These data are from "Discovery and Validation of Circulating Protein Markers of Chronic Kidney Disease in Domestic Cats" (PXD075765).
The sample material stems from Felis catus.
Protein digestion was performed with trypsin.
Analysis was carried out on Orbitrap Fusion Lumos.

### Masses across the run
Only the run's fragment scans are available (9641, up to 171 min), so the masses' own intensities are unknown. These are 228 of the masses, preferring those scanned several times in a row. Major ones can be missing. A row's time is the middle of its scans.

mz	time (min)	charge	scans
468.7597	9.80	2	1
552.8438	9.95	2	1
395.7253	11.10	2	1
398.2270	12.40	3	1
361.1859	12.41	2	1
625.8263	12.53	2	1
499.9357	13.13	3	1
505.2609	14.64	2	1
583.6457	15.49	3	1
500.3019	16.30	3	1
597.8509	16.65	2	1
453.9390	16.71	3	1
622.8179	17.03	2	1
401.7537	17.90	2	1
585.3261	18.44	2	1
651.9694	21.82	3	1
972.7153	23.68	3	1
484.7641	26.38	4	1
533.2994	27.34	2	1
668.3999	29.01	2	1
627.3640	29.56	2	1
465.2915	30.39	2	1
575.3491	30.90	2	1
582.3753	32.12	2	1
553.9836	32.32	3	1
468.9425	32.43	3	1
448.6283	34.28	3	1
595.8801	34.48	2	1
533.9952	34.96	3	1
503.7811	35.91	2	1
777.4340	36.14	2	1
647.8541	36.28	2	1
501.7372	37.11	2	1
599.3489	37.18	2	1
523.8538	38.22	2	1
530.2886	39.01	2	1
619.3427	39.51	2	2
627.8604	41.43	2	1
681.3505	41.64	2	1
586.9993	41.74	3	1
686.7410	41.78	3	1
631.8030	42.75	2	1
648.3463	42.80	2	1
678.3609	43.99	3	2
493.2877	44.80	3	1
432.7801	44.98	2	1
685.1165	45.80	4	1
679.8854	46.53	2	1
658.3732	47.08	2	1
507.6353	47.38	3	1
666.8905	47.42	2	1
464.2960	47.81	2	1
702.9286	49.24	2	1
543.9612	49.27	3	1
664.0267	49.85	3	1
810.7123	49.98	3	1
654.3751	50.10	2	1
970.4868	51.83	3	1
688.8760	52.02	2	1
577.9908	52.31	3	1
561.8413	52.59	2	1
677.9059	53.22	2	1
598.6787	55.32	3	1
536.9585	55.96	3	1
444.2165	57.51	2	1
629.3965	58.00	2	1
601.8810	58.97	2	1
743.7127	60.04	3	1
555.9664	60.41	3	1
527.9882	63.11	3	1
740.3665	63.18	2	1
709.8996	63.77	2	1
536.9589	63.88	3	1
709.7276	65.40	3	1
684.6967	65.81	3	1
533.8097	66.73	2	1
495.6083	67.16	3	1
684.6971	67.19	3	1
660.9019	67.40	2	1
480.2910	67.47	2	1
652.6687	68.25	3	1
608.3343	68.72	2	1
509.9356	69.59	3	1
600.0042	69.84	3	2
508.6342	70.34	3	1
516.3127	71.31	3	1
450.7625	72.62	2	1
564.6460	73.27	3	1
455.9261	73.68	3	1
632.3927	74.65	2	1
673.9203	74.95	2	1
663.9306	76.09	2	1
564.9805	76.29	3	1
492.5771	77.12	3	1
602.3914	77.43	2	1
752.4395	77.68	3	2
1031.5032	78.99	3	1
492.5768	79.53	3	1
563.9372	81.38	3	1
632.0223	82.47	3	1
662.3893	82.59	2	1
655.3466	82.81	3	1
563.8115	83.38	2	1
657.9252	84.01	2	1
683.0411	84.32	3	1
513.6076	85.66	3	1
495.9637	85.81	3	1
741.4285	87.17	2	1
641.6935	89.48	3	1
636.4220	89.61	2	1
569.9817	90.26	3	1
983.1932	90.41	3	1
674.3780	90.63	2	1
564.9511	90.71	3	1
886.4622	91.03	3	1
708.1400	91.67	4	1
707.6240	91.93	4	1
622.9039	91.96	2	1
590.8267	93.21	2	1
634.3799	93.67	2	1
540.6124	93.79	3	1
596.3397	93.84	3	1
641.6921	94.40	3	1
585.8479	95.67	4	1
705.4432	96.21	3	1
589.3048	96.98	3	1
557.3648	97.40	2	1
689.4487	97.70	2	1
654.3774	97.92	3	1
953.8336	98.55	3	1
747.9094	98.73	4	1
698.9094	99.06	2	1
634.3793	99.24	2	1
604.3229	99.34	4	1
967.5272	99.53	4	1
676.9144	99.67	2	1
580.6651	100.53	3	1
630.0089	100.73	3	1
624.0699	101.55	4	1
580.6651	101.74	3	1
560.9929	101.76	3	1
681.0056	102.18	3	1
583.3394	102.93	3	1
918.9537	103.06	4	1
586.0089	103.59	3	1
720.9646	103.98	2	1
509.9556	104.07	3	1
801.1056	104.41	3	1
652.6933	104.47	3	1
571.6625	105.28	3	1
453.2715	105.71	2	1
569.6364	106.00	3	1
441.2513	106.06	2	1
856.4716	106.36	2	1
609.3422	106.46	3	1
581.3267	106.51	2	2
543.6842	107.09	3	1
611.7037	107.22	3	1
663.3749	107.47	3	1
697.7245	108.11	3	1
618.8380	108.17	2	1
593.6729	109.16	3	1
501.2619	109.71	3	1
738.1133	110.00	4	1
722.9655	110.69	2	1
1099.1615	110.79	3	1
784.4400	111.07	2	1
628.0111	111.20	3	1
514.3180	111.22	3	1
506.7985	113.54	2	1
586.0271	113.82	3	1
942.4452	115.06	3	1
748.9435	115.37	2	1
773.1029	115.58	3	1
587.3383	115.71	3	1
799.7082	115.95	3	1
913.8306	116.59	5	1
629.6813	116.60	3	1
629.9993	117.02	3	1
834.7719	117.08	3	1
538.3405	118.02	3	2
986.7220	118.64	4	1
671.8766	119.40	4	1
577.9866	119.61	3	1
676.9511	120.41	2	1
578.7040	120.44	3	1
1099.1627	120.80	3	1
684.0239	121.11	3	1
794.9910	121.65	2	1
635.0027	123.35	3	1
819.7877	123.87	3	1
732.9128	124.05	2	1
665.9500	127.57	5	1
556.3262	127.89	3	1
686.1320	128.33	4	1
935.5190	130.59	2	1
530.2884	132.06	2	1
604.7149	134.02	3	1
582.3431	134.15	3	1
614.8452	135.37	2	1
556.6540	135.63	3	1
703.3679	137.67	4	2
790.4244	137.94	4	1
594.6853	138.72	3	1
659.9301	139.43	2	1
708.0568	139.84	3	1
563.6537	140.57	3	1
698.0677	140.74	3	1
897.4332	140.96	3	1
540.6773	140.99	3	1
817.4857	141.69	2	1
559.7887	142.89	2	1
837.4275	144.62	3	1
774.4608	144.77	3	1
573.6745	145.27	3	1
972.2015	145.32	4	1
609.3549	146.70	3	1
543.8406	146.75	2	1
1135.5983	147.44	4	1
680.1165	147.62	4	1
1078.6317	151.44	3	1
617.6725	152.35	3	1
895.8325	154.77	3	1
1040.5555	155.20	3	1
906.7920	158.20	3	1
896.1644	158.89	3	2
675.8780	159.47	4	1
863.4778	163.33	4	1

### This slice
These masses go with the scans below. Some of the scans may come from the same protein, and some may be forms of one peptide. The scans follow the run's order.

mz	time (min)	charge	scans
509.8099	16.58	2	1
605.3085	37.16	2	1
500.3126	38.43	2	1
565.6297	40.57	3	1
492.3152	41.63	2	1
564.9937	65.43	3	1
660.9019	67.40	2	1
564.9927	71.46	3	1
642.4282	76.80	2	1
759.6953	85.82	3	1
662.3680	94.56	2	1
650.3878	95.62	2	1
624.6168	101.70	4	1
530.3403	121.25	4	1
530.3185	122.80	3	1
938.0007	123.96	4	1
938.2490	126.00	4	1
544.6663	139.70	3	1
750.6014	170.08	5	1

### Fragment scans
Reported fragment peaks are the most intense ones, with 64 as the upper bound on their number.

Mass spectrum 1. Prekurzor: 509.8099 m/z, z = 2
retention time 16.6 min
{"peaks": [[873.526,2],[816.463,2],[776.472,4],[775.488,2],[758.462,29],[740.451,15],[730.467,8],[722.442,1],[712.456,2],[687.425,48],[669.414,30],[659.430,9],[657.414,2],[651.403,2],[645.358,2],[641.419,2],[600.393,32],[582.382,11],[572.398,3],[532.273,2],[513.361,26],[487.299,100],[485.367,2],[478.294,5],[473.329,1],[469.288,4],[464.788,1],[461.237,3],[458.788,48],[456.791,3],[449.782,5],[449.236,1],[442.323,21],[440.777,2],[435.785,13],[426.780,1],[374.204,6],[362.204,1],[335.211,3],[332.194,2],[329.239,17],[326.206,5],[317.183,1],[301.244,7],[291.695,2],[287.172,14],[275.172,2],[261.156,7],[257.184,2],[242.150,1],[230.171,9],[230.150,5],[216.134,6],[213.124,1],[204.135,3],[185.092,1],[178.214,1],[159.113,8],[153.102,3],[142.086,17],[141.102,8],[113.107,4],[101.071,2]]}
Peaks accounted for: none
Top candidate: none found

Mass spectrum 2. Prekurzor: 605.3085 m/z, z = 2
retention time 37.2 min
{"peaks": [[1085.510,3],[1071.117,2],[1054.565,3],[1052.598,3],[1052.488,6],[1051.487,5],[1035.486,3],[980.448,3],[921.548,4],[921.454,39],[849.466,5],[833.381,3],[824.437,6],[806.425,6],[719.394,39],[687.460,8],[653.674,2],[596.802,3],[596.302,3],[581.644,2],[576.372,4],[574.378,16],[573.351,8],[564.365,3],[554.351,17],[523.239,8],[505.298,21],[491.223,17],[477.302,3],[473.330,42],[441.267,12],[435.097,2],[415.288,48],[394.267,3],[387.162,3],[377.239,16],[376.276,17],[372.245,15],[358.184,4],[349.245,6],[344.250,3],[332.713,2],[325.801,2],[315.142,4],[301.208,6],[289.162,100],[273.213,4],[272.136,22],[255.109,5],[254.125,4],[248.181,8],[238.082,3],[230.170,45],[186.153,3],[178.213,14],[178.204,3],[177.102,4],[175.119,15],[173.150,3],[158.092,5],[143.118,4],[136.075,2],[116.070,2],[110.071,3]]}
Peaks accounted for: y1 +R 175.12; y2 +N 289.16; y4 +SN(deam) 491.22; y7 +QVD 833.38; b1 +(tmt)-F 377.24; b2 +Q 505.30; b4 +VD 719.39; b5 +S 806.43; b6 +N(deam) 921.45; b7 +N 1035.49; y1-NH3 158.09; y2-NH3 272.14; y3-NH3 387.16; a1 349.25; a2 477.30; a3 576.37; precursor-H2O++ 596.30; cleaved tag 230.17; precursor-H2O++ 13C 596.80
Top candidate: (tmt)-FQVDSN(deam)NR
Estimated probability: 99%
Source protein: Alpha-2-macroglobulin (A2M, A0ABI7YCN6)

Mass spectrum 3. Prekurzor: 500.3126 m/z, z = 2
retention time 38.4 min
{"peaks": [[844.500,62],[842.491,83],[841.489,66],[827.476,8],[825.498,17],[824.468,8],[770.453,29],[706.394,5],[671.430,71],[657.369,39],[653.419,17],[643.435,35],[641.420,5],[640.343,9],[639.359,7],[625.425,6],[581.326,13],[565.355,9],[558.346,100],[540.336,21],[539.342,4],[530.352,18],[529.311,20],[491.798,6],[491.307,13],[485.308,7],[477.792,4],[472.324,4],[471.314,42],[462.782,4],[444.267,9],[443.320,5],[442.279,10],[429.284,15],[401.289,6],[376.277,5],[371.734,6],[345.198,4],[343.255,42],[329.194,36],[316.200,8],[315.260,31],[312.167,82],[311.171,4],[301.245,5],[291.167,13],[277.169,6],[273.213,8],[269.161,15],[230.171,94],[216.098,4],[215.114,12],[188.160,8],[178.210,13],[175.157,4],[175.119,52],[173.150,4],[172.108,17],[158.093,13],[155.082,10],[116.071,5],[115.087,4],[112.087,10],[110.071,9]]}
Peaks accounted for: y1 +R 175.12; y3 +PG 329.19; y4 +L 442.28; y5 +S 529.31; y6 +Q 657.37; b1 +(tmt)-L 343.26; b2 +Q 471.31; b3 +S 558.35; b4 +L 671.43; b6 +PG 825.50; y1-NH3 158.09; y2-NH3 215.11; y3-NH3 312.17; y6-H2O 639.36; y6-NH3 640.34; b3-H2O 540.34; b4-H2O 653.42; a1 315.26; a2 443.32; a3 530.35; a4 643.44; precursor-H2O++ 491.31; precursor-NH3++ 491.80; internal PG 155.08; internal QS 216.10; R-NH3 immonium 112.09; cleaved tag 230.17
Top candidate: (tmt)-LQSLPGR
Estimated probability: 95%
Source protein: Carboxypeptidase N subunit 2 (CPN2, A0ABI7ZCT4)

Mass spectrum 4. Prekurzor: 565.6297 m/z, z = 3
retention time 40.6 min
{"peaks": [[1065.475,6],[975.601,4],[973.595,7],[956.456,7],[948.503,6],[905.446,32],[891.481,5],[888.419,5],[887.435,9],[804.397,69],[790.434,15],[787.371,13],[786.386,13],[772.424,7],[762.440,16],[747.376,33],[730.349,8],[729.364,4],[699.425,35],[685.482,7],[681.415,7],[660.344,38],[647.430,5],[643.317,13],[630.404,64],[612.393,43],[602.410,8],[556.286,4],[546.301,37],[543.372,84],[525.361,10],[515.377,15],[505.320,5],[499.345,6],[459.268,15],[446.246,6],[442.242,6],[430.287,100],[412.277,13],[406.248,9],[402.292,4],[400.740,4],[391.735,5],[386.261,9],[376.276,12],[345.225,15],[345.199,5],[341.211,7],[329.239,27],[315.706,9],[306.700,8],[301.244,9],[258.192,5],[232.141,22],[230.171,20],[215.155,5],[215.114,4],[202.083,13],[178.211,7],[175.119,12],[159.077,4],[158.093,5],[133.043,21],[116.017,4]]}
Peaks accounted for: y1 +R 175.12; y2 +G 232.14; y3 +I 345.23; y4 +N 459.27; y5 +S 546.30; y6 +N 660.34; y7 +S 747.38; y8 +G 804.40; y9 +T 905.45; y10 +C(cam) 1065.48; b1 +(tmt)-V 329.24; b2 +T 430.29; b3 +I 543.37; b4 +S 630.40; b5 +C(cam) 790.43; b6 +T 891.48; b7 +G 948.50; y1-NH3 158.09; y2-NH3 215.11; y4-NH3 442.24; y6-NH3 643.32; y7-H2O 729.36; y7-NH3 730.35; y8-H2O 786.39; y8-NH3 787.37; y9-H2O 887.44; y9-NH3 888.42; b2-H2O 412.28; b3-H2O 525.36; b4-H2O 612.39; b5-H2O 772.42; a1 301.24; a2 402.29; a3 515.38; a4 602.41; a5 762.44; internal TG 159.08; internal SN 202.08; C(cam) immonium 133.04; cleaved tag 230.17
Top candidate: (tmt)-VTISC(cam)TGSNSNIGR
Estimated probability: 99%
Source protein: Ig lambda variable (A0A291NHA9)

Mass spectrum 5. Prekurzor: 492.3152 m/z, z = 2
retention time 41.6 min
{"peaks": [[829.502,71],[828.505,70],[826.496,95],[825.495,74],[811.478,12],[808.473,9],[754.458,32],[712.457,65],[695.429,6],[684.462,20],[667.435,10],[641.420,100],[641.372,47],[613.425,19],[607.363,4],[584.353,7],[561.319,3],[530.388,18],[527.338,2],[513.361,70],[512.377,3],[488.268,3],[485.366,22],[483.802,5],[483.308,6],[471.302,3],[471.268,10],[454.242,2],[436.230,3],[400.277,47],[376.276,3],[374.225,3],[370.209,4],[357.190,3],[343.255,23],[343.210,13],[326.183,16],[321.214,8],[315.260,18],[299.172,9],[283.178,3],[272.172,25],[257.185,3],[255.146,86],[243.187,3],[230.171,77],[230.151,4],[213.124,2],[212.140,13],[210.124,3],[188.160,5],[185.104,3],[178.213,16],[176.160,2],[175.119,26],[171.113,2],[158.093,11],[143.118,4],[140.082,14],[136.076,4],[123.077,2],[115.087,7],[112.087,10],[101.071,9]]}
Peaks accounted for: y1 +R 175.12; y2 +P 272.17; y3 +A 343.21; y4 +Q 471.27; y5 +I 584.35; y6 +G 641.37; b1 +(tmt)-L 343.26; b2 +G 400.28; b3 +I 513.36; b4 +Q 641.42; b5 +A 712.46; y1-NH3 158.09; y2-NH3 255.15; y3-NH3 326.18; y4-NH3 454.24; b5-NH3 695.43; a1 315.26; a3 485.37; a4 613.43; a5 684.46; precursor-H2O++ 483.31; precursor-NH3++ 483.80; internal GI-CO 143.12; internal GI 171.11; internal GIQ 299.17; internal GIQA 370.21; Q immonium 101.07; R-NH3 immonium 112.09; cleaved tag 230.17
Top candidate: (tmt)-LGIQAPR
Estimated probability: 99%
Source protein: Carboxypeptidase N subunit 2 (CPN2, A0ABI7ZCT4)

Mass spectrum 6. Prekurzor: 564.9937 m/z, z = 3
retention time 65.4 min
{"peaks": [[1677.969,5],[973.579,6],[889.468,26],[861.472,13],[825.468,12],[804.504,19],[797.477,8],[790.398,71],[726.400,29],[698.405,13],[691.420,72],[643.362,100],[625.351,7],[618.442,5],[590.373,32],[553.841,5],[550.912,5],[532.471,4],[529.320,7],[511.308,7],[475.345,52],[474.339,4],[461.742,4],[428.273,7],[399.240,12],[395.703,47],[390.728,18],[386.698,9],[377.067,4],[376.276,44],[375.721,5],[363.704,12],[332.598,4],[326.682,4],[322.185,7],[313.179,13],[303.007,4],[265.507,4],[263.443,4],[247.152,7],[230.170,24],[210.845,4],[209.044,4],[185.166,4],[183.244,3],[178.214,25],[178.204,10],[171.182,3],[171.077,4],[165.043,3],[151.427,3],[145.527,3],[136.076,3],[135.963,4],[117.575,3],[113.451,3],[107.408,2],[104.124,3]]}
Peaks accounted for: y1 +K(tmt) 376.28; y2 +V 475.35; y3 +D 590.37; y4 +T 691.42; y5 +I 804.50; b2 +(tmt)-PT 428.27; b3 +T 529.32; b4 +N 643.36; b5 +M(ox) 790.40; b6 +V 889.47; b3-H2O 511.31; b4-H2O 625.35; b5-CH4SO 726.40; b6-CH4SO 825.47; a6 861.47; cleaved tag 230.17
Top candidate: (tmt)-PTTNM(ox)VITDVK(tmt)
Estimated probability: 99%
Source protein: Alpha-2-macroglobulin (A2M, A0ABI7YCN6)

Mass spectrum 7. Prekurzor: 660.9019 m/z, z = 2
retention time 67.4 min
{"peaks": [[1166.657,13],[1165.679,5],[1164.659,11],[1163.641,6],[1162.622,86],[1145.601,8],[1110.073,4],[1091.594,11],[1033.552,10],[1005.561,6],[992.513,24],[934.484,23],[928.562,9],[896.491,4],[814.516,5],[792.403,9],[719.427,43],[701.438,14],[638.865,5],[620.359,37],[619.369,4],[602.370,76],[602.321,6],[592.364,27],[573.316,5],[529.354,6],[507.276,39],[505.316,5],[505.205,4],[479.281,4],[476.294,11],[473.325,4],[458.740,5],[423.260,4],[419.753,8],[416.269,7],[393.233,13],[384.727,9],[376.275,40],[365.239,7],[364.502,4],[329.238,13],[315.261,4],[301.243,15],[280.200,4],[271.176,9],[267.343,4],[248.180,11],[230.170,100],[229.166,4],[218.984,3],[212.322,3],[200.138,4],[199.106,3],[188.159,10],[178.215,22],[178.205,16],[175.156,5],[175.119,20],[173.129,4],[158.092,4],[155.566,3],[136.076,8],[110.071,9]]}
Peaks accounted for: y1 +K(tmt) 376.28; y2 +E 505.32; y3 +P 602.37; y4 +V 701.44; y5 +I 814.52; y6 +N 928.56; b1 +(tmt)-Y 393.23; b2 +N 507.28; b3 +I 620.36; b4 +V 719.43; a1 365.24; a2 479.28; a3 592.36; Y immonium 136.08; cleaved tag 230.17
Top candidate: (tmt)-YNIVPEK(tmt)
Estimated probability: 99%
Source protein: Alpha-2-macroglobulin (A2M, A0ABI7YCN6)

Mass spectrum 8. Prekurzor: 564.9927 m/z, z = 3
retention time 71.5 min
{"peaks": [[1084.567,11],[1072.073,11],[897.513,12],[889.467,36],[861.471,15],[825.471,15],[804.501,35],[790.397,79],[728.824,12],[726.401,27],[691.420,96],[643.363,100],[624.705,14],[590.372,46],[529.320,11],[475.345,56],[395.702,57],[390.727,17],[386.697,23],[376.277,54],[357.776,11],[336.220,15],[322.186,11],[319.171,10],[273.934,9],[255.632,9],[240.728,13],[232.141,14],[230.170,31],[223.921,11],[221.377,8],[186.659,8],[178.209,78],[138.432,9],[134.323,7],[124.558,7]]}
Same precursor as scan 6, but 6 min later. The peaks in common include scan 6's b4, b5, b6, y1, y2, y3, y4 and y5.
Peaks accounted for: y1 +K(tmt) 376.28; y2 +V 475.35; y3 +D 590.37; y4 +T 691.42; y5 +I 804.50; b3 +(tmt)-PTT 529.32; b4 +N 643.36; b5 +M(ox) 790.40; b6 +V 889.47; b5-CH4SO 726.40; b6-CH4SO 825.47; a6 861.47; cleaved tag 230.17
Top candidate: (tmt)-PTTNM(ox)VITDVK(tmt)
Estimated probability: 99%
Source protein: Alpha-2-macroglobulin (A2M, A0ABI7YCN6)

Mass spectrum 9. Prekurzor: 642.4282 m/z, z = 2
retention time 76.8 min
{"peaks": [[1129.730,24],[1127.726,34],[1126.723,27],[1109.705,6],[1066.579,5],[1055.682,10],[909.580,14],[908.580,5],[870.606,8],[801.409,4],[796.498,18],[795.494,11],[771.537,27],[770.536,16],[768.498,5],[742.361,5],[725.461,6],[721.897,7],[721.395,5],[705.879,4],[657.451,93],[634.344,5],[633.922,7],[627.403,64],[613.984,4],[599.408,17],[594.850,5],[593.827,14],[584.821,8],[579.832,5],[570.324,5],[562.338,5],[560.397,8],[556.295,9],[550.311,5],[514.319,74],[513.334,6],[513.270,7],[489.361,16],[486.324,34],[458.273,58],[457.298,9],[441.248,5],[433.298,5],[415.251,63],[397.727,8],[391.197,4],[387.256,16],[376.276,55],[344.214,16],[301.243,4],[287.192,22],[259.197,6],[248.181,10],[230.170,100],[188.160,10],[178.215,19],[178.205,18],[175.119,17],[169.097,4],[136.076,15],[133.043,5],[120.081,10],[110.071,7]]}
Peaks accounted for: y1 +K(tmt) 376.28; y2 +L 489.36; y3 +A 560.40; y4 +P 657.45; y5 +L 770.54; b1 +(tmt)-G 287.19; b2 +Q 415.25; b3 +V 514.32; b4 +L 627.40; b6 +PA 795.49; b7 +L 908.58; a1 259.20; a2 387.26; a3 486.32; a4 599.41; internal PA 169.10; cleaved tag 230.17
Top candidate: (tmt)-GQVLPALK(tmt)
Estimated probability: 99%
Source protein: Carboxypeptidase N subunit 2 (CPN2, A0ABI7ZCT4)

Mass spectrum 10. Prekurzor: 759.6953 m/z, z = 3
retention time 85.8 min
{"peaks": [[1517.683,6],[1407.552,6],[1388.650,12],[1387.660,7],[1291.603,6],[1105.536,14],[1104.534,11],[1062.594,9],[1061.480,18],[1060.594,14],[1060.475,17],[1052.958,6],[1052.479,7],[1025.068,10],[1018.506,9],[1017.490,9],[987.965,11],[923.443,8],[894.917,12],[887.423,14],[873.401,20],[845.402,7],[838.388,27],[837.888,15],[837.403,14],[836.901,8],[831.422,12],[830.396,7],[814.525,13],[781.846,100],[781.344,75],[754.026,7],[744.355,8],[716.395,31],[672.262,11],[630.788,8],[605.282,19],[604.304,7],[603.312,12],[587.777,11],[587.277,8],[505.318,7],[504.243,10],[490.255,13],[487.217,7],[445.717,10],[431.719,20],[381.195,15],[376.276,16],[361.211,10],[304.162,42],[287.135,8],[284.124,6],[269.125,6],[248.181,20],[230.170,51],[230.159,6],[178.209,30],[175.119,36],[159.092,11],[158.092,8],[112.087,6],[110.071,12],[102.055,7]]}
Peaks accounted for: y1 +R 175.12; y2 +E 304.16; y4 +AE 504.24; y5 +V 603.31; y6 +L 716.40; y7 +D 831.42; y9 +SW 1104.53; y12 +PGE 1387.66; y14++ +RE 836.90; b1 +(tmt)-M 361.21; b2 +E 490.26; b3 +D 605.28; b4++ +R 381.20; b5++ +E 445.72; b8++ +PGE 587.28; b9++ +S 630.79; b11++ +WD 781.34; b12++ +L 837.89; b13++ +V 887.42; y1-NH3 158.09; y2-NH3 287.14; y4-NH3 487.22; b4-NH3 744.36; b5-NH3 873.40; precursor-NH3+++ 754.03; internal EPG 284.12; internal PGESWD 672.26; E immonium 102.06; R-NH3 immonium 112.09; W immonium 159.09; cleaved tag 230.17; b8++ 13C 587.78; b11++ 13C 781.85; y14++ 13C 837.40; b12++ 13C 838.39; y9 13C 1105.54
Top candidate: (tmt)-MEDREPGESWDLVAEER
Estimated probability: 99%
Source protein: Carboxypeptidase N subunit 2 (CPN2, A0ABI7ZCT4)

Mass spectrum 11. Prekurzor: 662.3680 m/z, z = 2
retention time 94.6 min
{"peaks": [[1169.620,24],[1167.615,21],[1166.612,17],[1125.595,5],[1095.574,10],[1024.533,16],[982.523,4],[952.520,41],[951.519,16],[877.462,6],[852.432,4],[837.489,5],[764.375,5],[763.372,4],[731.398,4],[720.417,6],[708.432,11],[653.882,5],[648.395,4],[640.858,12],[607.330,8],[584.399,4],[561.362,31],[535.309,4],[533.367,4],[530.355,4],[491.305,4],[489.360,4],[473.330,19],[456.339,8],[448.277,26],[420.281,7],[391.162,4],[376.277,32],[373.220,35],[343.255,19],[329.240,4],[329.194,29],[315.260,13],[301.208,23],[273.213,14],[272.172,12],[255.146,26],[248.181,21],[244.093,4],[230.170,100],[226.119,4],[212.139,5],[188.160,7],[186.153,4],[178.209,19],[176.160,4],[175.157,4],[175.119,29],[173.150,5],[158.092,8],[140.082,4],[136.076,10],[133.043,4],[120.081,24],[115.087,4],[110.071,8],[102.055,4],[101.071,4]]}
Peaks accounted for: y1 +R 175.12; y2 +P 272.17; y3 +T 373.22; y6 +FQD 763.37; b1 +(tmt)-A 301.21; b2 +F 448.28; b3 +L 561.36; b4 +F 708.43; b6 +QD 951.52; y1-NH3 158.09; y2-NH3 255.15; a1 273.21; a2 420.28; a3 533.37; internal FQD 391.16; Q immonium 101.07; F immonium 120.08; cleaved tag 230.17
Top candidate: (tmt)-AFLFQDTPR
Estimated probability: 99%
Source protein: Protein kinase C-binding protein NELL2 (NELL2, A0ABI7ZPG6)

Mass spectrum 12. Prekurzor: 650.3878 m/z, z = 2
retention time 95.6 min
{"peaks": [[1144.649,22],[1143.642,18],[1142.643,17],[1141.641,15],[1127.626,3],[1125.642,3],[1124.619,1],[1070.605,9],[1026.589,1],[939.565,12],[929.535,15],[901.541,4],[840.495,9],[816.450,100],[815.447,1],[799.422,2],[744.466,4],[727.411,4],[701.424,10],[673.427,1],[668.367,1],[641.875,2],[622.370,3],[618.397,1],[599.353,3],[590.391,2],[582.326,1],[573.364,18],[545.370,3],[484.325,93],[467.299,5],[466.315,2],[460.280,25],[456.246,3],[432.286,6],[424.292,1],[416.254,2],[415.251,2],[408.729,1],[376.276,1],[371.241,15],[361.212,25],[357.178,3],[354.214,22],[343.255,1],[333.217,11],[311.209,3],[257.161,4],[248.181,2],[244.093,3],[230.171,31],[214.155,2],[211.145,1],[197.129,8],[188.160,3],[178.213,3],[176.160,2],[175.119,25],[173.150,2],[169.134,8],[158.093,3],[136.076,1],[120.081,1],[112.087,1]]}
Peaks accounted for: y1 +R 175.12; y3 +PV 371.24; y4 +I 484.33; y5 +D 599.35; y6 +Q 727.41; y7 +L 840.50; y8 +V 939.57; b1 +(tmt)-M 361.21; b2 +V 460.28; b3 +L 573.36; b4 +Q 701.42; b5 +D 816.45; b6 +I 929.54; b7 +P 1026.59; y1-NH3 158.09; y2-NH3 257.16; y3-NH3 354.21; y4-H2O 466.32; y4-NH3 467.30; y5-NH3 582.33; b5-NH3 799.42; a1 333.22; a2 432.29; a3 545.37; a4 673.43; a6 901.54; precursor-NH3++ 641.88; internal PV-CO 169.13; internal PV 197.13; internal IP 211.15; internal QD 244.09; internal LQD 357.18; internal VLQD 456.25; R-NH3 immonium 112.09; cleaved tag 230.17
Top candidate: (tmt)-MVLQDIPVR
Estimated probability: 99%
Source protein: Alpha-2-macroglobulin (A2M, A0ABI7YCN6)

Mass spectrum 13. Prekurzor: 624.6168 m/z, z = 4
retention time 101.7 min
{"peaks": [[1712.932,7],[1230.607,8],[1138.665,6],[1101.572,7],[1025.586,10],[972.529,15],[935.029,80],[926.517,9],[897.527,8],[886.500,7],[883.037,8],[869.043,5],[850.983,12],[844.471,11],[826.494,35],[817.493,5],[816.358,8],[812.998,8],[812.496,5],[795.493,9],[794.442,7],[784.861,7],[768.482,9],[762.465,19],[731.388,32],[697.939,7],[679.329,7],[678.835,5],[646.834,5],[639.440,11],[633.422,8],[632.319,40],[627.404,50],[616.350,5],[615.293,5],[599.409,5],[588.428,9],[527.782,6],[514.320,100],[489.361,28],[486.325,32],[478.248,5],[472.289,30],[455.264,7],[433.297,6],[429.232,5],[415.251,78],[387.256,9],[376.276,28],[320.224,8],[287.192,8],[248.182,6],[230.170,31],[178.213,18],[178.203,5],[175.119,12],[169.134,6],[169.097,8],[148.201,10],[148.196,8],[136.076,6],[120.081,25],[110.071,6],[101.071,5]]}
Relative to scan 9, this peptide measures about 1211.60 Da heavier. Shared peaks include scan 9's b1, b2, b3, b4 and b6.
Peaks accounted for: y1 +R 175.12; y4 +PVT 472.29; y5 +C(cam) 632.32; y6 +V 731.39; y7 +L 844.47; y8 +Q 972.53; y9 +E 1101.57; y10 +E 1230.61; y11++ +K(tmt) 794.44; y12++ +L 850.98; y13++ +A 886.50; y14++ +P 935.03; b1 +(tmt)-G 287.19; b2 +Q 415.25; b3 +V 514.32; b4 +L 627.40; b6 +PA 795.49; b8++ +LK(tmt) 633.42; b9++ +E 697.94; b10++ +E 762.47; b11++ +Q 826.49; b12++ +L 883.04; y4-NH3 455.26; y5-NH3 615.29; y14-NH3++ 926.52; b11-H2O++ 817.49; a2 387.26; a3 486.33; a4 599.41; internal PA 169.10; internal K(tmt)EE 616.35; internal PALK(tmt) 639.44; internal PALK(tmt)E 768.48; internal PALK(tmt)EE 897.53; Q immonium 101.07; cleaved tag 230.17
Top candidate: (tmt)-GQVLPALK(tmt)EEQLVC(cam)PVTR
Estimated probability: 99%
Source protein: Carboxypeptidase N subunit 2 (CPN2, A0ABI7ZCT4)

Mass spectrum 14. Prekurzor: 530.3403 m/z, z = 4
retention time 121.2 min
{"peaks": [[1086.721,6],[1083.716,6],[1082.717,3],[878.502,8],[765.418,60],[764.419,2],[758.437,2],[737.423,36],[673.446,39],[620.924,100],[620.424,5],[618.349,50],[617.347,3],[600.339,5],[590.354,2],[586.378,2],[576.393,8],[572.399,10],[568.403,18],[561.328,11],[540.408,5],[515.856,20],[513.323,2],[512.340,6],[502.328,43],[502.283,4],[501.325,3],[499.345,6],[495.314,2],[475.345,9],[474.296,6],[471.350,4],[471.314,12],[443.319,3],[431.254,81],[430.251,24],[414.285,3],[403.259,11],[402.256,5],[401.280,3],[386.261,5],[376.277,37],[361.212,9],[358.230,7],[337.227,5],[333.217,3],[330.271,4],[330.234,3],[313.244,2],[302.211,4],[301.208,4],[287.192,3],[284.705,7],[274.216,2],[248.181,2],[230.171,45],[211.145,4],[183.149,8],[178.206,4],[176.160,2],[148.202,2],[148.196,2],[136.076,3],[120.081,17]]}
Peaks accounted for: y1 +K(tmt) 376.28; y2 +V 475.35; y3 +T 576.39; y4 +P 673.45; y4++ 337.23; y5++ +K(tmt) 515.86; y6++ +L 572.40; y7++ +P 620.92; y7+++ 414.29; b1 +(tmt)-M 361.21; b2 +L 474.30; b3 +S 561.33; b4 +G 618.35; b5 +F 765.42; b6 +I 878.50; b4-H2O 600.34; a1 333.22; a4 590.35; a5 737.42; internal IP-CO 183.15; internal IP 211.15; internal LK(tmt) 471.35; internal PLK(tmt) 568.40; F immonium 120.08; cleaved tag 230.17
Top candidate: (tmt)-MLSGFIPLK(tmt)PTVK(tmt)
Estimated probability: 99%
Source protein: Alpha-2-macroglobulin (A2M, A0ABI7YCN6)

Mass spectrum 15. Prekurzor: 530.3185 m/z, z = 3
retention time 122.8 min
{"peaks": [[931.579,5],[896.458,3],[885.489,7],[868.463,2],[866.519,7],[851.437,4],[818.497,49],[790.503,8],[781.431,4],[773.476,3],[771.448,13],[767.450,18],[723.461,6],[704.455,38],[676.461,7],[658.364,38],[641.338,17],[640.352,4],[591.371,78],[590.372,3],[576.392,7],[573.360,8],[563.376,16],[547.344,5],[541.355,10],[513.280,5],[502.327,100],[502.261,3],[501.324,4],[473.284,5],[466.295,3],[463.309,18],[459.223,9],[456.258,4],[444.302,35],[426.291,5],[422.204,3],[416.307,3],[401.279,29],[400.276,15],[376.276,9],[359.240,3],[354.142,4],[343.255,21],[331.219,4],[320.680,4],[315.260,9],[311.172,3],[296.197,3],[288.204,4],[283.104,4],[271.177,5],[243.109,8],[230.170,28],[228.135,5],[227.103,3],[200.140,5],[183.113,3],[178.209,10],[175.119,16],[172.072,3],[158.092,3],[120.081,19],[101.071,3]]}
Peaks accounted for: y1 +R 175.12; y2 +L 288.20; y3 +A 359.24; y4 +N 473.28; y6 +QG 658.36; y7 +L 771.45; y8 +N 885.49; b1 +(tmt)-L 343.26; b2 +T 444.30; b3 +F 591.37; b4 +L 704.46; b5 +N 818.50; b6 +L 931.58; y1-NH3 158.09; y2-NH3 271.18; y4-NH3 456.26; y5-NH3 513.28; y6-NH3 641.34; y8-NH3 868.46; b2-H2O 426.29; b3-H2O 573.36; a1 315.26; a2 416.31; a3 563.38; a4 676.46; a5 790.50; internal GN 172.07; internal LN-CO 200.14; internal LN 228.14; internal GNA 243.11; Q immonium 101.07; F immonium 120.08; cleaved tag 230.17
Top candidate: (tmt)-LTFLNLQGNALR
Estimated probability: 99%
Source protein: Carboxypeptidase N subunit 2 (CPN2, A0ABI7ZCT4)

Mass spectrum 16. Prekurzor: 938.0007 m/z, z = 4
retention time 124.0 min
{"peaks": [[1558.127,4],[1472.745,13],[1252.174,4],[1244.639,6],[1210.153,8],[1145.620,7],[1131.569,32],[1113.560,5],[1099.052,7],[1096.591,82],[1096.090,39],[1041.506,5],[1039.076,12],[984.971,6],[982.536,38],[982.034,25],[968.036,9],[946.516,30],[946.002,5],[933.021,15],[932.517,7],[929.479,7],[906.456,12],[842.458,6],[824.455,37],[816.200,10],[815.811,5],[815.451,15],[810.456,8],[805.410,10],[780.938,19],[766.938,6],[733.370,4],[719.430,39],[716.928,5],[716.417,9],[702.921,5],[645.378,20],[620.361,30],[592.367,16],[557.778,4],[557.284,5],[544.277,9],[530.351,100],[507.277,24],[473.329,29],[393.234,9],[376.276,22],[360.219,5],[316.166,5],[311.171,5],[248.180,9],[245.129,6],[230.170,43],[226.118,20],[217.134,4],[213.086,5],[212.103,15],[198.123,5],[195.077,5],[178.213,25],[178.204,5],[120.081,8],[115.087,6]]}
Relative to scan 7, this peptide measures about 2428.18 Da heavier. Recurring here: scan 7's b1, b2, b3, b4 and y1.
Peaks accounted for: y1 +K(tmt) 376.28; y2 +P 473.33; y3 +G 530.35; y4 +D 645.38; y5 +C(cam) 805.41; y6 +T 906.46; y8 +PQ 1131.57; y15++ 929.48; b1 +(tmt)-Y 393.23; b2 +N 507.28; b3 +I 620.36; b4 +V 719.43; b8++ 716.42; b9++ +E 780.94; b10++ +S 824.46; b12++ +PF 946.52; b13++ +A 982.03; b15++ +LD 1096.09; b16++ +V 1145.62; y8-H2O 1113.56; y8-H2O++ 557.28; y8-NH3++ 557.78; b10-H2O++ 815.45; a3 592.37; internal PQ-CO 198.12; internal PF-CO 217.13; internal PQ 226.12; internal PF 245.13; internal PFA 316.17; internal PFALD 544.28; F immonium 120.08; cleaved tag 230.17; b13++ 13C 982.54; b15++ 13C 1096.59
Top candidate: (tmt)-YNIVPEK(tmt)EESPFALDVQTVPQTC(cam)DGPK(tmt)
Estimated probability: 99%
Source protein: Alpha-2-macroglobulin (A2M, A0ABI7YCN6)

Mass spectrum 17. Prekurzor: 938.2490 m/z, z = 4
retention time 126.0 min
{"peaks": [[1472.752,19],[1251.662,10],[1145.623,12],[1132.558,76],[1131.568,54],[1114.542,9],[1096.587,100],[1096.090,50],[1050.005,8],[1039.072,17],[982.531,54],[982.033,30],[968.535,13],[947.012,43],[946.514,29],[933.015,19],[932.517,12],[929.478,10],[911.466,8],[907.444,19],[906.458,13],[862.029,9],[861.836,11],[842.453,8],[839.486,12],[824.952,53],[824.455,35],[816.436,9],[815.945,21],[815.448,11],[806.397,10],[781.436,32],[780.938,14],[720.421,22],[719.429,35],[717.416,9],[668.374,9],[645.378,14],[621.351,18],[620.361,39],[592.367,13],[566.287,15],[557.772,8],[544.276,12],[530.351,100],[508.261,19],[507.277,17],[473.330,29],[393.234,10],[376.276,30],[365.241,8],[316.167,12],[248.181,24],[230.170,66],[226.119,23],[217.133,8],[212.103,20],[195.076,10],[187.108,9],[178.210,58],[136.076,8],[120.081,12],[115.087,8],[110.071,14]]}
Peaks accounted for: y1 +K(tmt) 376.28; y2 +P 473.33; y3 +G 530.35; y4 +D 645.38; y6 +TC(cam) 906.46; y8 +PQ 1131.57; y8++ 566.29; y15++ 929.48; b1 +(tmt)-Y 393.23; b2 +N 507.28; b3 +I 620.36; b4 +V 719.43; b9++ 780.94; b10++ +S 824.46; b12++ +PF 946.51; b13++ +A 982.03; b15++ +LD 1096.09; b16++ +V 1145.62; y8-NH3 1114.54; y8-NH3++ 557.77; b10-H2O++ 815.45; b10-NH3++ 815.95; b18-NH3++ 1251.66; a1 365.24; a3 592.37; internal PQ 226.12; internal PFA 316.17; internal PFALD 544.28; F immonium 120.08; Y immonium 136.08; cleaved tag 230.17; b9++ 13C 781.44; b10++ 13C 824.95; b12++ 13C 947.01; b13++ 13C 982.53; b15++ 13C 1096.59
Top candidate: (tmt)-YNIVPEK(tmt)EESPFALDVQTVPQTC(cam)DGPK(tmt) at M+1
Estimated probability: 75%
Close rivals: (tmt)-YNIVPEK(tmt)EESPFALDVQ(deam)TVPQTC(cam)DGPK(tmt) 5%
Source protein: Alpha-2-macroglobulin (A2M, A0ABI7YCN6), if the peptide is right

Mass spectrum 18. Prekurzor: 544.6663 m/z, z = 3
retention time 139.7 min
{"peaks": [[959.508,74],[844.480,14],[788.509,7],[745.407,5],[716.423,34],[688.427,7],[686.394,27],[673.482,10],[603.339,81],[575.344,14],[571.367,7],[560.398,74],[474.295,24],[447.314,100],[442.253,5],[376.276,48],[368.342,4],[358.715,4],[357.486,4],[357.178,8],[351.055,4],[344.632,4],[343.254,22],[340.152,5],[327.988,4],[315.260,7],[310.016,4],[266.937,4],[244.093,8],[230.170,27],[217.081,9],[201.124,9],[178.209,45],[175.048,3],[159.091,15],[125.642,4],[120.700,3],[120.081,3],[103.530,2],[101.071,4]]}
Peaks accounted for: y1 +K(tmt) 376.28; y2 +A 447.31; y3 +L 560.40; y4 +I 673.48; y5 +D 788.51; b1 +(tmt)-I 343.25; b2 +M 474.30; b3 +E 603.34; b4 +L 716.42; b5 +Q 844.48; b6 +D 959.51; a1 315.26; a3 575.34; a4 688.43; internal QD 244.09; internal LQD 357.18; Q immonium 101.07; cleaved tag 230.17
Top candidate: (tmt)-IMELQDILAK(tmt)
Estimated probability: 99%
Source protein: Protein kinase C-binding protein NELL2 (NELL2, A0ABI7ZPG6)

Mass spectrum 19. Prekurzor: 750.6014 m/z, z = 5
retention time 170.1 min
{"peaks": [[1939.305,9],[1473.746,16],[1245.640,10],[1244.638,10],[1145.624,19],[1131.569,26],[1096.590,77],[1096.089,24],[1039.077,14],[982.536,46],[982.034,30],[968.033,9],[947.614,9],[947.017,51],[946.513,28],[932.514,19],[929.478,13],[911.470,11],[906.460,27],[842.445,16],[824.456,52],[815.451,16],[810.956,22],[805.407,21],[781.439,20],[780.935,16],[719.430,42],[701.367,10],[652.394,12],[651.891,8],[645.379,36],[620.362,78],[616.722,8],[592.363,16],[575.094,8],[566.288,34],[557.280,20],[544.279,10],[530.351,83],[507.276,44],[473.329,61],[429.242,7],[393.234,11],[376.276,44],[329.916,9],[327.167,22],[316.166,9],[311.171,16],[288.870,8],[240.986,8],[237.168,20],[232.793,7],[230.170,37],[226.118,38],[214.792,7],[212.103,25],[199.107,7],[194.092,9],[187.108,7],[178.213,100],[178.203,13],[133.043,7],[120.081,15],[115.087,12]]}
Same neutral mass as scan 16, in a different charge state, but 46 min later. Shared peaks include scan 16's y1, y2, y3, y4, y5, y6, y8 and y15++.
Peaks accounted for: y1 +K(tmt) 376.28; y2 +P 473.33; y2++ 237.17; y3 +G 530.35; y4 +D 645.38; y5 +C(cam) 805.41; y6 +T 906.46; y8 +PQ 1131.57; y8++ 566.29; y15++ 929.48; b1 +(tmt)-Y 393.23; b2 +N 507.28; b3 +I 620.36; b4 +V 719.43; b7++ +PEK(tmt) 651.89; b9++ +EE 780.94; b10++ +S 824.46; b12++ +PF 946.51; b13++ +A 982.03; b15++ +LD 1096.09; b16++ +V 1145.62; y8-H2O++ 557.28; b10-H2O++ 815.45; a3 592.36; internal PQ 226.12; internal PFA 316.17; internal PQT 327.17; internal PFALD 544.28; internal PEK(tmt)EE 842.45; F immonium 120.08; C(cam) immonium 133.04; cleaved tag 230.17; b7++ 13C 652.39; b9++ 13C 781.44; b12++ 13C 947.02; b13++ 13C 982.54
Top candidate: (tmt)-YNIVPEK(tmt)EESPFALDVQTVPQTC(cam)DGPK(tmt)
Estimated probability: 99%
Source protein: Alpha-2-macroglobulin (A2M, A0ABI7YCN6)

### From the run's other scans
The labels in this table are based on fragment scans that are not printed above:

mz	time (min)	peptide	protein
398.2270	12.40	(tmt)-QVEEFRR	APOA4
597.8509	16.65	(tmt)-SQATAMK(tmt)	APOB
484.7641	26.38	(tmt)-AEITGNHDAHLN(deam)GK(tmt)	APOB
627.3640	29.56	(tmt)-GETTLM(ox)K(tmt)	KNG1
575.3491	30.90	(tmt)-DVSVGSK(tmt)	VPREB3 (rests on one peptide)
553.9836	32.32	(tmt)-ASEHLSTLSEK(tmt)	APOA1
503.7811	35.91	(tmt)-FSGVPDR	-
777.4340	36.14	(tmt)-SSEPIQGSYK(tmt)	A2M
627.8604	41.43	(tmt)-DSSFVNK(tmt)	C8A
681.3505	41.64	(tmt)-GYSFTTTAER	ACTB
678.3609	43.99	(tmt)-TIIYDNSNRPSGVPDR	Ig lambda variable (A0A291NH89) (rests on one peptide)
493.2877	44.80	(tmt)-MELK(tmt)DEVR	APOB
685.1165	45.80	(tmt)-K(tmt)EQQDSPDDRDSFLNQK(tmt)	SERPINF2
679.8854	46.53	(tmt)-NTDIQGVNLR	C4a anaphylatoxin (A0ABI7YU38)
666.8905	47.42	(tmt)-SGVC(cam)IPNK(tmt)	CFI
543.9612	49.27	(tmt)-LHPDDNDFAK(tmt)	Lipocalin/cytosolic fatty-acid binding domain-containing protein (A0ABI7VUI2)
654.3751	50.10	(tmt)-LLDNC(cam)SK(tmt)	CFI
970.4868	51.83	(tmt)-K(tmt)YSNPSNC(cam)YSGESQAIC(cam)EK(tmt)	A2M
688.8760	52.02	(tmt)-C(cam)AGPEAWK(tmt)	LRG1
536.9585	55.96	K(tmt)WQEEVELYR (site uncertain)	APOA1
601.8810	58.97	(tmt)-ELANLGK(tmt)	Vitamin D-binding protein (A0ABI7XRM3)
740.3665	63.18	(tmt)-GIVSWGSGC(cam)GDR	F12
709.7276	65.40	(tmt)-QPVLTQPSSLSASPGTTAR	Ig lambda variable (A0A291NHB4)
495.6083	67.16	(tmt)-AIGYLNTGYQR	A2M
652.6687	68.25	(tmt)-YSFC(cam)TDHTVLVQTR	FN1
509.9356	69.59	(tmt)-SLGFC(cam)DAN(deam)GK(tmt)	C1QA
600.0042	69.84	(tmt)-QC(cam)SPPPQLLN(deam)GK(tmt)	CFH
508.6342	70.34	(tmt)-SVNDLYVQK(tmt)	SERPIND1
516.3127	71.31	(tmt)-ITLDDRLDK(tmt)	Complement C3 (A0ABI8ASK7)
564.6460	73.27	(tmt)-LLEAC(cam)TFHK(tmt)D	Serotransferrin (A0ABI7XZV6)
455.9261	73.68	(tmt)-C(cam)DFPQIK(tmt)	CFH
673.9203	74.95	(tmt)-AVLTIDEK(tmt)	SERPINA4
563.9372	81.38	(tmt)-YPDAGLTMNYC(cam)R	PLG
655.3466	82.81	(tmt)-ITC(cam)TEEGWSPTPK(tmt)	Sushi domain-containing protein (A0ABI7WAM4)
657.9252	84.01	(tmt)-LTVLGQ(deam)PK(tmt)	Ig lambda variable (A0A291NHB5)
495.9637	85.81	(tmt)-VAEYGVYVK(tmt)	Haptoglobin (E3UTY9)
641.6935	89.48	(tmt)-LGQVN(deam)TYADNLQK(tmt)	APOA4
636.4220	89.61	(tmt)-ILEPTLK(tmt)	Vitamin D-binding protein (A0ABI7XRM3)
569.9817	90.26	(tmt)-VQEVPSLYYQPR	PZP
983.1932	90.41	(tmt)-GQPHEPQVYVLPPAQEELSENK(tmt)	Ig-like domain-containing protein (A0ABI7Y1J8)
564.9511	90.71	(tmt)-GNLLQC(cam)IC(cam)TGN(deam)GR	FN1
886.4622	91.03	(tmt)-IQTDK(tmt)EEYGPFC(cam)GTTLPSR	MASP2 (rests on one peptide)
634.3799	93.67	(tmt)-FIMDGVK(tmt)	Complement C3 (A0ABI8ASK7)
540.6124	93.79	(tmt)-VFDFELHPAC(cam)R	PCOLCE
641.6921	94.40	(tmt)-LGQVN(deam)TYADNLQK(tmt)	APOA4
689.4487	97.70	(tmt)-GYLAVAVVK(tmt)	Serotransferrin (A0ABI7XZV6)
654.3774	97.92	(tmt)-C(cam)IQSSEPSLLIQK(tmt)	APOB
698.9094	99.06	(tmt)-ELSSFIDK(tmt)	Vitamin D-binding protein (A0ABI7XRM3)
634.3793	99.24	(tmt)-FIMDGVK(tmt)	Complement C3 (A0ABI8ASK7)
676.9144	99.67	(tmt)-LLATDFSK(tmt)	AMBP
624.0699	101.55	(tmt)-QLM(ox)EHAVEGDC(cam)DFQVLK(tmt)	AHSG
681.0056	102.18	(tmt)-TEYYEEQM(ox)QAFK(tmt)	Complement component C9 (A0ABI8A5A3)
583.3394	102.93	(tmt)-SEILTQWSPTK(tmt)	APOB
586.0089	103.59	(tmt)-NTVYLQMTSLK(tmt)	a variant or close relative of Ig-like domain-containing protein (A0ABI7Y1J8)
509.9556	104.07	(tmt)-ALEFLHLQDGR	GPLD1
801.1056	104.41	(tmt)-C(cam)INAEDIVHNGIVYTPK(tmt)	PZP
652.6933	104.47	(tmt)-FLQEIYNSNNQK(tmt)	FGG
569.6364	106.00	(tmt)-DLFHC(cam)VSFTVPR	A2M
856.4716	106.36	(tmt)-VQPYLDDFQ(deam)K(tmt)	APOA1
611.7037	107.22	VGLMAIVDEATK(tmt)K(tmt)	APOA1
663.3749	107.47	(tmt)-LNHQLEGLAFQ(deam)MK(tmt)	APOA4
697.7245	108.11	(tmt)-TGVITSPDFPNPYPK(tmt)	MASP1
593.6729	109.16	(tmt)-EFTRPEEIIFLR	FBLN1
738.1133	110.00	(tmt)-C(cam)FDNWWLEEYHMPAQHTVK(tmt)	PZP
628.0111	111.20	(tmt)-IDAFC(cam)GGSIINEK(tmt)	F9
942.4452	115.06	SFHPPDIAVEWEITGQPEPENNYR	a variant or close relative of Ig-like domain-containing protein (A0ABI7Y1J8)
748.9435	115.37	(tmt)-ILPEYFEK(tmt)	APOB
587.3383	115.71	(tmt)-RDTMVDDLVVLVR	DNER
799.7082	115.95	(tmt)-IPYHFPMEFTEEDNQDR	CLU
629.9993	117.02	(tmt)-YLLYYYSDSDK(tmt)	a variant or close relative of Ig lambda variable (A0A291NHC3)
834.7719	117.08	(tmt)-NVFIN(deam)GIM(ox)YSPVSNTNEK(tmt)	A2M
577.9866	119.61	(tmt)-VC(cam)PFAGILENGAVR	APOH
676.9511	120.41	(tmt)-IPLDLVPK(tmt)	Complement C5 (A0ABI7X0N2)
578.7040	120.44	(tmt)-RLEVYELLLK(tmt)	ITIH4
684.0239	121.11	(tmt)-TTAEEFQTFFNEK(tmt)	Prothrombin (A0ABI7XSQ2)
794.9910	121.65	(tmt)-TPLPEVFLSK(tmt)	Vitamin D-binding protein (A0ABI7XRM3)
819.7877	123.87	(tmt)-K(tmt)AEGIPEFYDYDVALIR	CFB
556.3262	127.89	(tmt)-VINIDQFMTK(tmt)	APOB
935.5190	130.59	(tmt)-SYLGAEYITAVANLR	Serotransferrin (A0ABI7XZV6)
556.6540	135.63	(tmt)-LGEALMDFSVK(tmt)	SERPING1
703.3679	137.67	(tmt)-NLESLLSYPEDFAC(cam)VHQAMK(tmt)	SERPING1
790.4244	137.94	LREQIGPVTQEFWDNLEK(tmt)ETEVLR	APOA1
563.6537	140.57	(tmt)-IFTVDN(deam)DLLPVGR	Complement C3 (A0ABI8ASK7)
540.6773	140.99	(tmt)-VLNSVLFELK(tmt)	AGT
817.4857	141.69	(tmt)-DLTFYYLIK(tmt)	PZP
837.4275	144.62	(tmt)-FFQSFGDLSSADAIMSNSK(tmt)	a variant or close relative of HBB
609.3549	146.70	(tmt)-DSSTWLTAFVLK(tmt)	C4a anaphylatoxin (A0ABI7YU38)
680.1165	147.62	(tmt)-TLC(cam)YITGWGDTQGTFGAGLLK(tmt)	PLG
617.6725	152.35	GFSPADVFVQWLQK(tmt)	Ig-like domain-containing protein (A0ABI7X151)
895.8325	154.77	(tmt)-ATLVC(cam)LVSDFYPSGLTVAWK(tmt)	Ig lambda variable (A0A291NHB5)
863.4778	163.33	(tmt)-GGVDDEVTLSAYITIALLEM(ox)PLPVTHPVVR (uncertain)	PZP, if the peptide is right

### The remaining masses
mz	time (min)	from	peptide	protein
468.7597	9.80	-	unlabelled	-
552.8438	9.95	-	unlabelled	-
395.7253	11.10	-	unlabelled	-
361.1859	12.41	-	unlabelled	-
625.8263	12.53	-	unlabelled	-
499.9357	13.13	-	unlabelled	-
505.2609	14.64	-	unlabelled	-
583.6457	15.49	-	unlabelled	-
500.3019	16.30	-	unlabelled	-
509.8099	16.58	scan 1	unlabelled	-
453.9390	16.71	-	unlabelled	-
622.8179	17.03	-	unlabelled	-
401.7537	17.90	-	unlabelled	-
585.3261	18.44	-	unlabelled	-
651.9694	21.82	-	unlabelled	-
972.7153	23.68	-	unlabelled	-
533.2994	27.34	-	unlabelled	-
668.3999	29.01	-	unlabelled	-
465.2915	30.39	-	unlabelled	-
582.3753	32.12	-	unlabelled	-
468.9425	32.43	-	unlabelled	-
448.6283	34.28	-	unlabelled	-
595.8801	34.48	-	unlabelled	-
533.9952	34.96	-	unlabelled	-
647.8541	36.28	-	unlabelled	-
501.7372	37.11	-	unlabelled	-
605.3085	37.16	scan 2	(tmt)-FQVDSN(deam)NR	A2M
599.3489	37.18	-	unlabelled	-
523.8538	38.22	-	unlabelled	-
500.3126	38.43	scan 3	(tmt)-LQSLPGR	CPN2
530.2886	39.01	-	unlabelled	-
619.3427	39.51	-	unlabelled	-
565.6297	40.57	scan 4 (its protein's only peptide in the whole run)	(tmt)-VTISC(cam)TGSNSNIGR	Ig lambda variable (A0A291NHA9) (rests on one peptide)
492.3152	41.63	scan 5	(tmt)-LGIQAPR	CPN2
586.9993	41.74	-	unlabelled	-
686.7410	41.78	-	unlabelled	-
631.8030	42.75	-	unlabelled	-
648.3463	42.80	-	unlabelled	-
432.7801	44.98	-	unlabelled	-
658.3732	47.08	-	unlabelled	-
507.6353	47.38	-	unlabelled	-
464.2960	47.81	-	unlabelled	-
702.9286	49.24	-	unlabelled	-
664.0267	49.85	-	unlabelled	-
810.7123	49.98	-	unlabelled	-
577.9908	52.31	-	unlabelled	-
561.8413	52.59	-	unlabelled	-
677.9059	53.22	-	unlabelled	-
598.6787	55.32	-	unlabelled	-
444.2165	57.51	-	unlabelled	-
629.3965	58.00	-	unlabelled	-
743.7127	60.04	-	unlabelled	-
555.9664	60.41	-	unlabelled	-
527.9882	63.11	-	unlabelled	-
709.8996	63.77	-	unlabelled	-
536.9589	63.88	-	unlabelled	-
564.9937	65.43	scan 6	(tmt)-PTTNM(ox)VITDVK(tmt)	A2M
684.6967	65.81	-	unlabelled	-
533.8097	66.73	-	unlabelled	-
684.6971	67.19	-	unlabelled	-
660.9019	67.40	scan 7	(tmt)-YNIVPEK(tmt)	A2M
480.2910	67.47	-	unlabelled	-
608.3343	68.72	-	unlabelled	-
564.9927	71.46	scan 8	(tmt)-PTTNM(ox)VITDVK(tmt)	A2M
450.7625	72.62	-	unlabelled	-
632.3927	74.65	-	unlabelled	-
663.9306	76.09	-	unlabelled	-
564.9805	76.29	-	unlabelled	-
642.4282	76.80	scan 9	(tmt)-GQVLPALK(tmt)	CPN2
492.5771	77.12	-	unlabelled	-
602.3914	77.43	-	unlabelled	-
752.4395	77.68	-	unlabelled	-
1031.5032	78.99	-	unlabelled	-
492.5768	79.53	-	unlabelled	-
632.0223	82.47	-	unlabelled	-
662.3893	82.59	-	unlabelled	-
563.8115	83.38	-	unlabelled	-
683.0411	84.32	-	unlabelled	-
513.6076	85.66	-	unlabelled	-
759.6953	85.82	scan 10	(tmt)-MEDREPGESWDLVAEER	CPN2
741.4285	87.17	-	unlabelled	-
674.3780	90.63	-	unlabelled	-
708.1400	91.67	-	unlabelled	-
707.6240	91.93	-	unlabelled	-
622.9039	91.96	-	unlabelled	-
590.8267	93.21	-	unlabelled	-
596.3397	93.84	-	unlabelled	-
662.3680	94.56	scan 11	(tmt)-AFLFQDTPR	NELL2
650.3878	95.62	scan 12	(tmt)-MVLQDIPVR	A2M
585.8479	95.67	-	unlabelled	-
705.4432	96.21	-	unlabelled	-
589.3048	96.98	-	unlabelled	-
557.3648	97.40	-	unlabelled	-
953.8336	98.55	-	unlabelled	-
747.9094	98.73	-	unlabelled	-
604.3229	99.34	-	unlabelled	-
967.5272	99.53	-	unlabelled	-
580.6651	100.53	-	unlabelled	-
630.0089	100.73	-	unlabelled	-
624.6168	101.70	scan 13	(tmt)-GQVLPALK(tmt)EEQLVC(cam)PVTR	CPN2
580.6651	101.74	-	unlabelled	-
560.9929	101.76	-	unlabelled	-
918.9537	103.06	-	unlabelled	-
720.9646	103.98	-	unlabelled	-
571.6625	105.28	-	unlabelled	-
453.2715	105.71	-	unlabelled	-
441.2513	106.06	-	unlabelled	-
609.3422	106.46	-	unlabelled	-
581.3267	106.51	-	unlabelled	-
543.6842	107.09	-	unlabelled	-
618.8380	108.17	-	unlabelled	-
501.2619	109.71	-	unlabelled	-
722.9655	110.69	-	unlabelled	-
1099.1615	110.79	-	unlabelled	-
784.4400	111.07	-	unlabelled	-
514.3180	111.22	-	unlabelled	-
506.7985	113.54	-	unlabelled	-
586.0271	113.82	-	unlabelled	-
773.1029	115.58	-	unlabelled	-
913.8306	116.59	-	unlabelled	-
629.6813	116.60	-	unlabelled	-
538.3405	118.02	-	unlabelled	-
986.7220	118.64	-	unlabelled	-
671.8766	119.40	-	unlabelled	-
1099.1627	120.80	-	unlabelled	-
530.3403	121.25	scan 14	(tmt)-MLSGFIPLK(tmt)PTVK(tmt)	A2M
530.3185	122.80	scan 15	(tmt)-LTFLNLQGNALR	CPN2
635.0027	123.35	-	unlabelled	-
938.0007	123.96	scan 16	(tmt)-YNIVPEK(tmt)EESPFALDVQTVPQTC(cam)DGPK(tmt)	A2M
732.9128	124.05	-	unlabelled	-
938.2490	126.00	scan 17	(tmt)-YNIVPEK(tmt)EESPFALDVQTVPQTC(cam)DGPK(tmt) at M+1 (uncertain)	A2M, if the peptide is right
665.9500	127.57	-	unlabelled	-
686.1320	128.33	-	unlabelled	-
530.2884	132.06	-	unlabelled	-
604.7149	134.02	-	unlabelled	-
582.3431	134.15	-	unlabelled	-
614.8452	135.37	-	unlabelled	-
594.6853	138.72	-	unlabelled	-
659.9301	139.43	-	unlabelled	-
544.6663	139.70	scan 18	(tmt)-IMELQDILAK(tmt)	NELL2
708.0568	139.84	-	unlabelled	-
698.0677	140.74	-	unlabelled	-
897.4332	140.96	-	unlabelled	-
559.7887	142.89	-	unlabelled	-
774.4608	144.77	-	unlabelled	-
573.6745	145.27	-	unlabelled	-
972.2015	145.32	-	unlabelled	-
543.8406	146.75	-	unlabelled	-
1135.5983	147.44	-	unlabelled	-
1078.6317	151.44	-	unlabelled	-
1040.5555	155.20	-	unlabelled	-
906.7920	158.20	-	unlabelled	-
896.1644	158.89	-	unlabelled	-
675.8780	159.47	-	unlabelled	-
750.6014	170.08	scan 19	(tmt)-YNIVPEK(tmt)EESPFALDVQTVPQTC(cam)DGPK(tmt)	A2M

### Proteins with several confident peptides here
- Scans 2, 6, 7, 8, 12, 14, 16 and 19: 6 peptides of Alpha-2-macroglobulin (A2M, A0ABI7YCN6). These scans cover residues 1280-1287, 1320-1346, 1364-1387 and 1422-1430 of its 1464 residues. Scan 17 may belong here too.
- Scans 3, 5, 9, 10, 13 and 15: 6 peptides of Carboxypeptidase N subunit 2 (CPN2, A0ABI7ZCT4). These scans cover residues 171-177, 281-292, 446-463 and 466-489 of its 561 residues.
- Scans 11 and 18: 2 peptides of Protein kinase C-binding protein NELL2 (NELL2, A0ABI7ZPG6). These scans cover residues 127-135 and 311-320 of its 886 residues.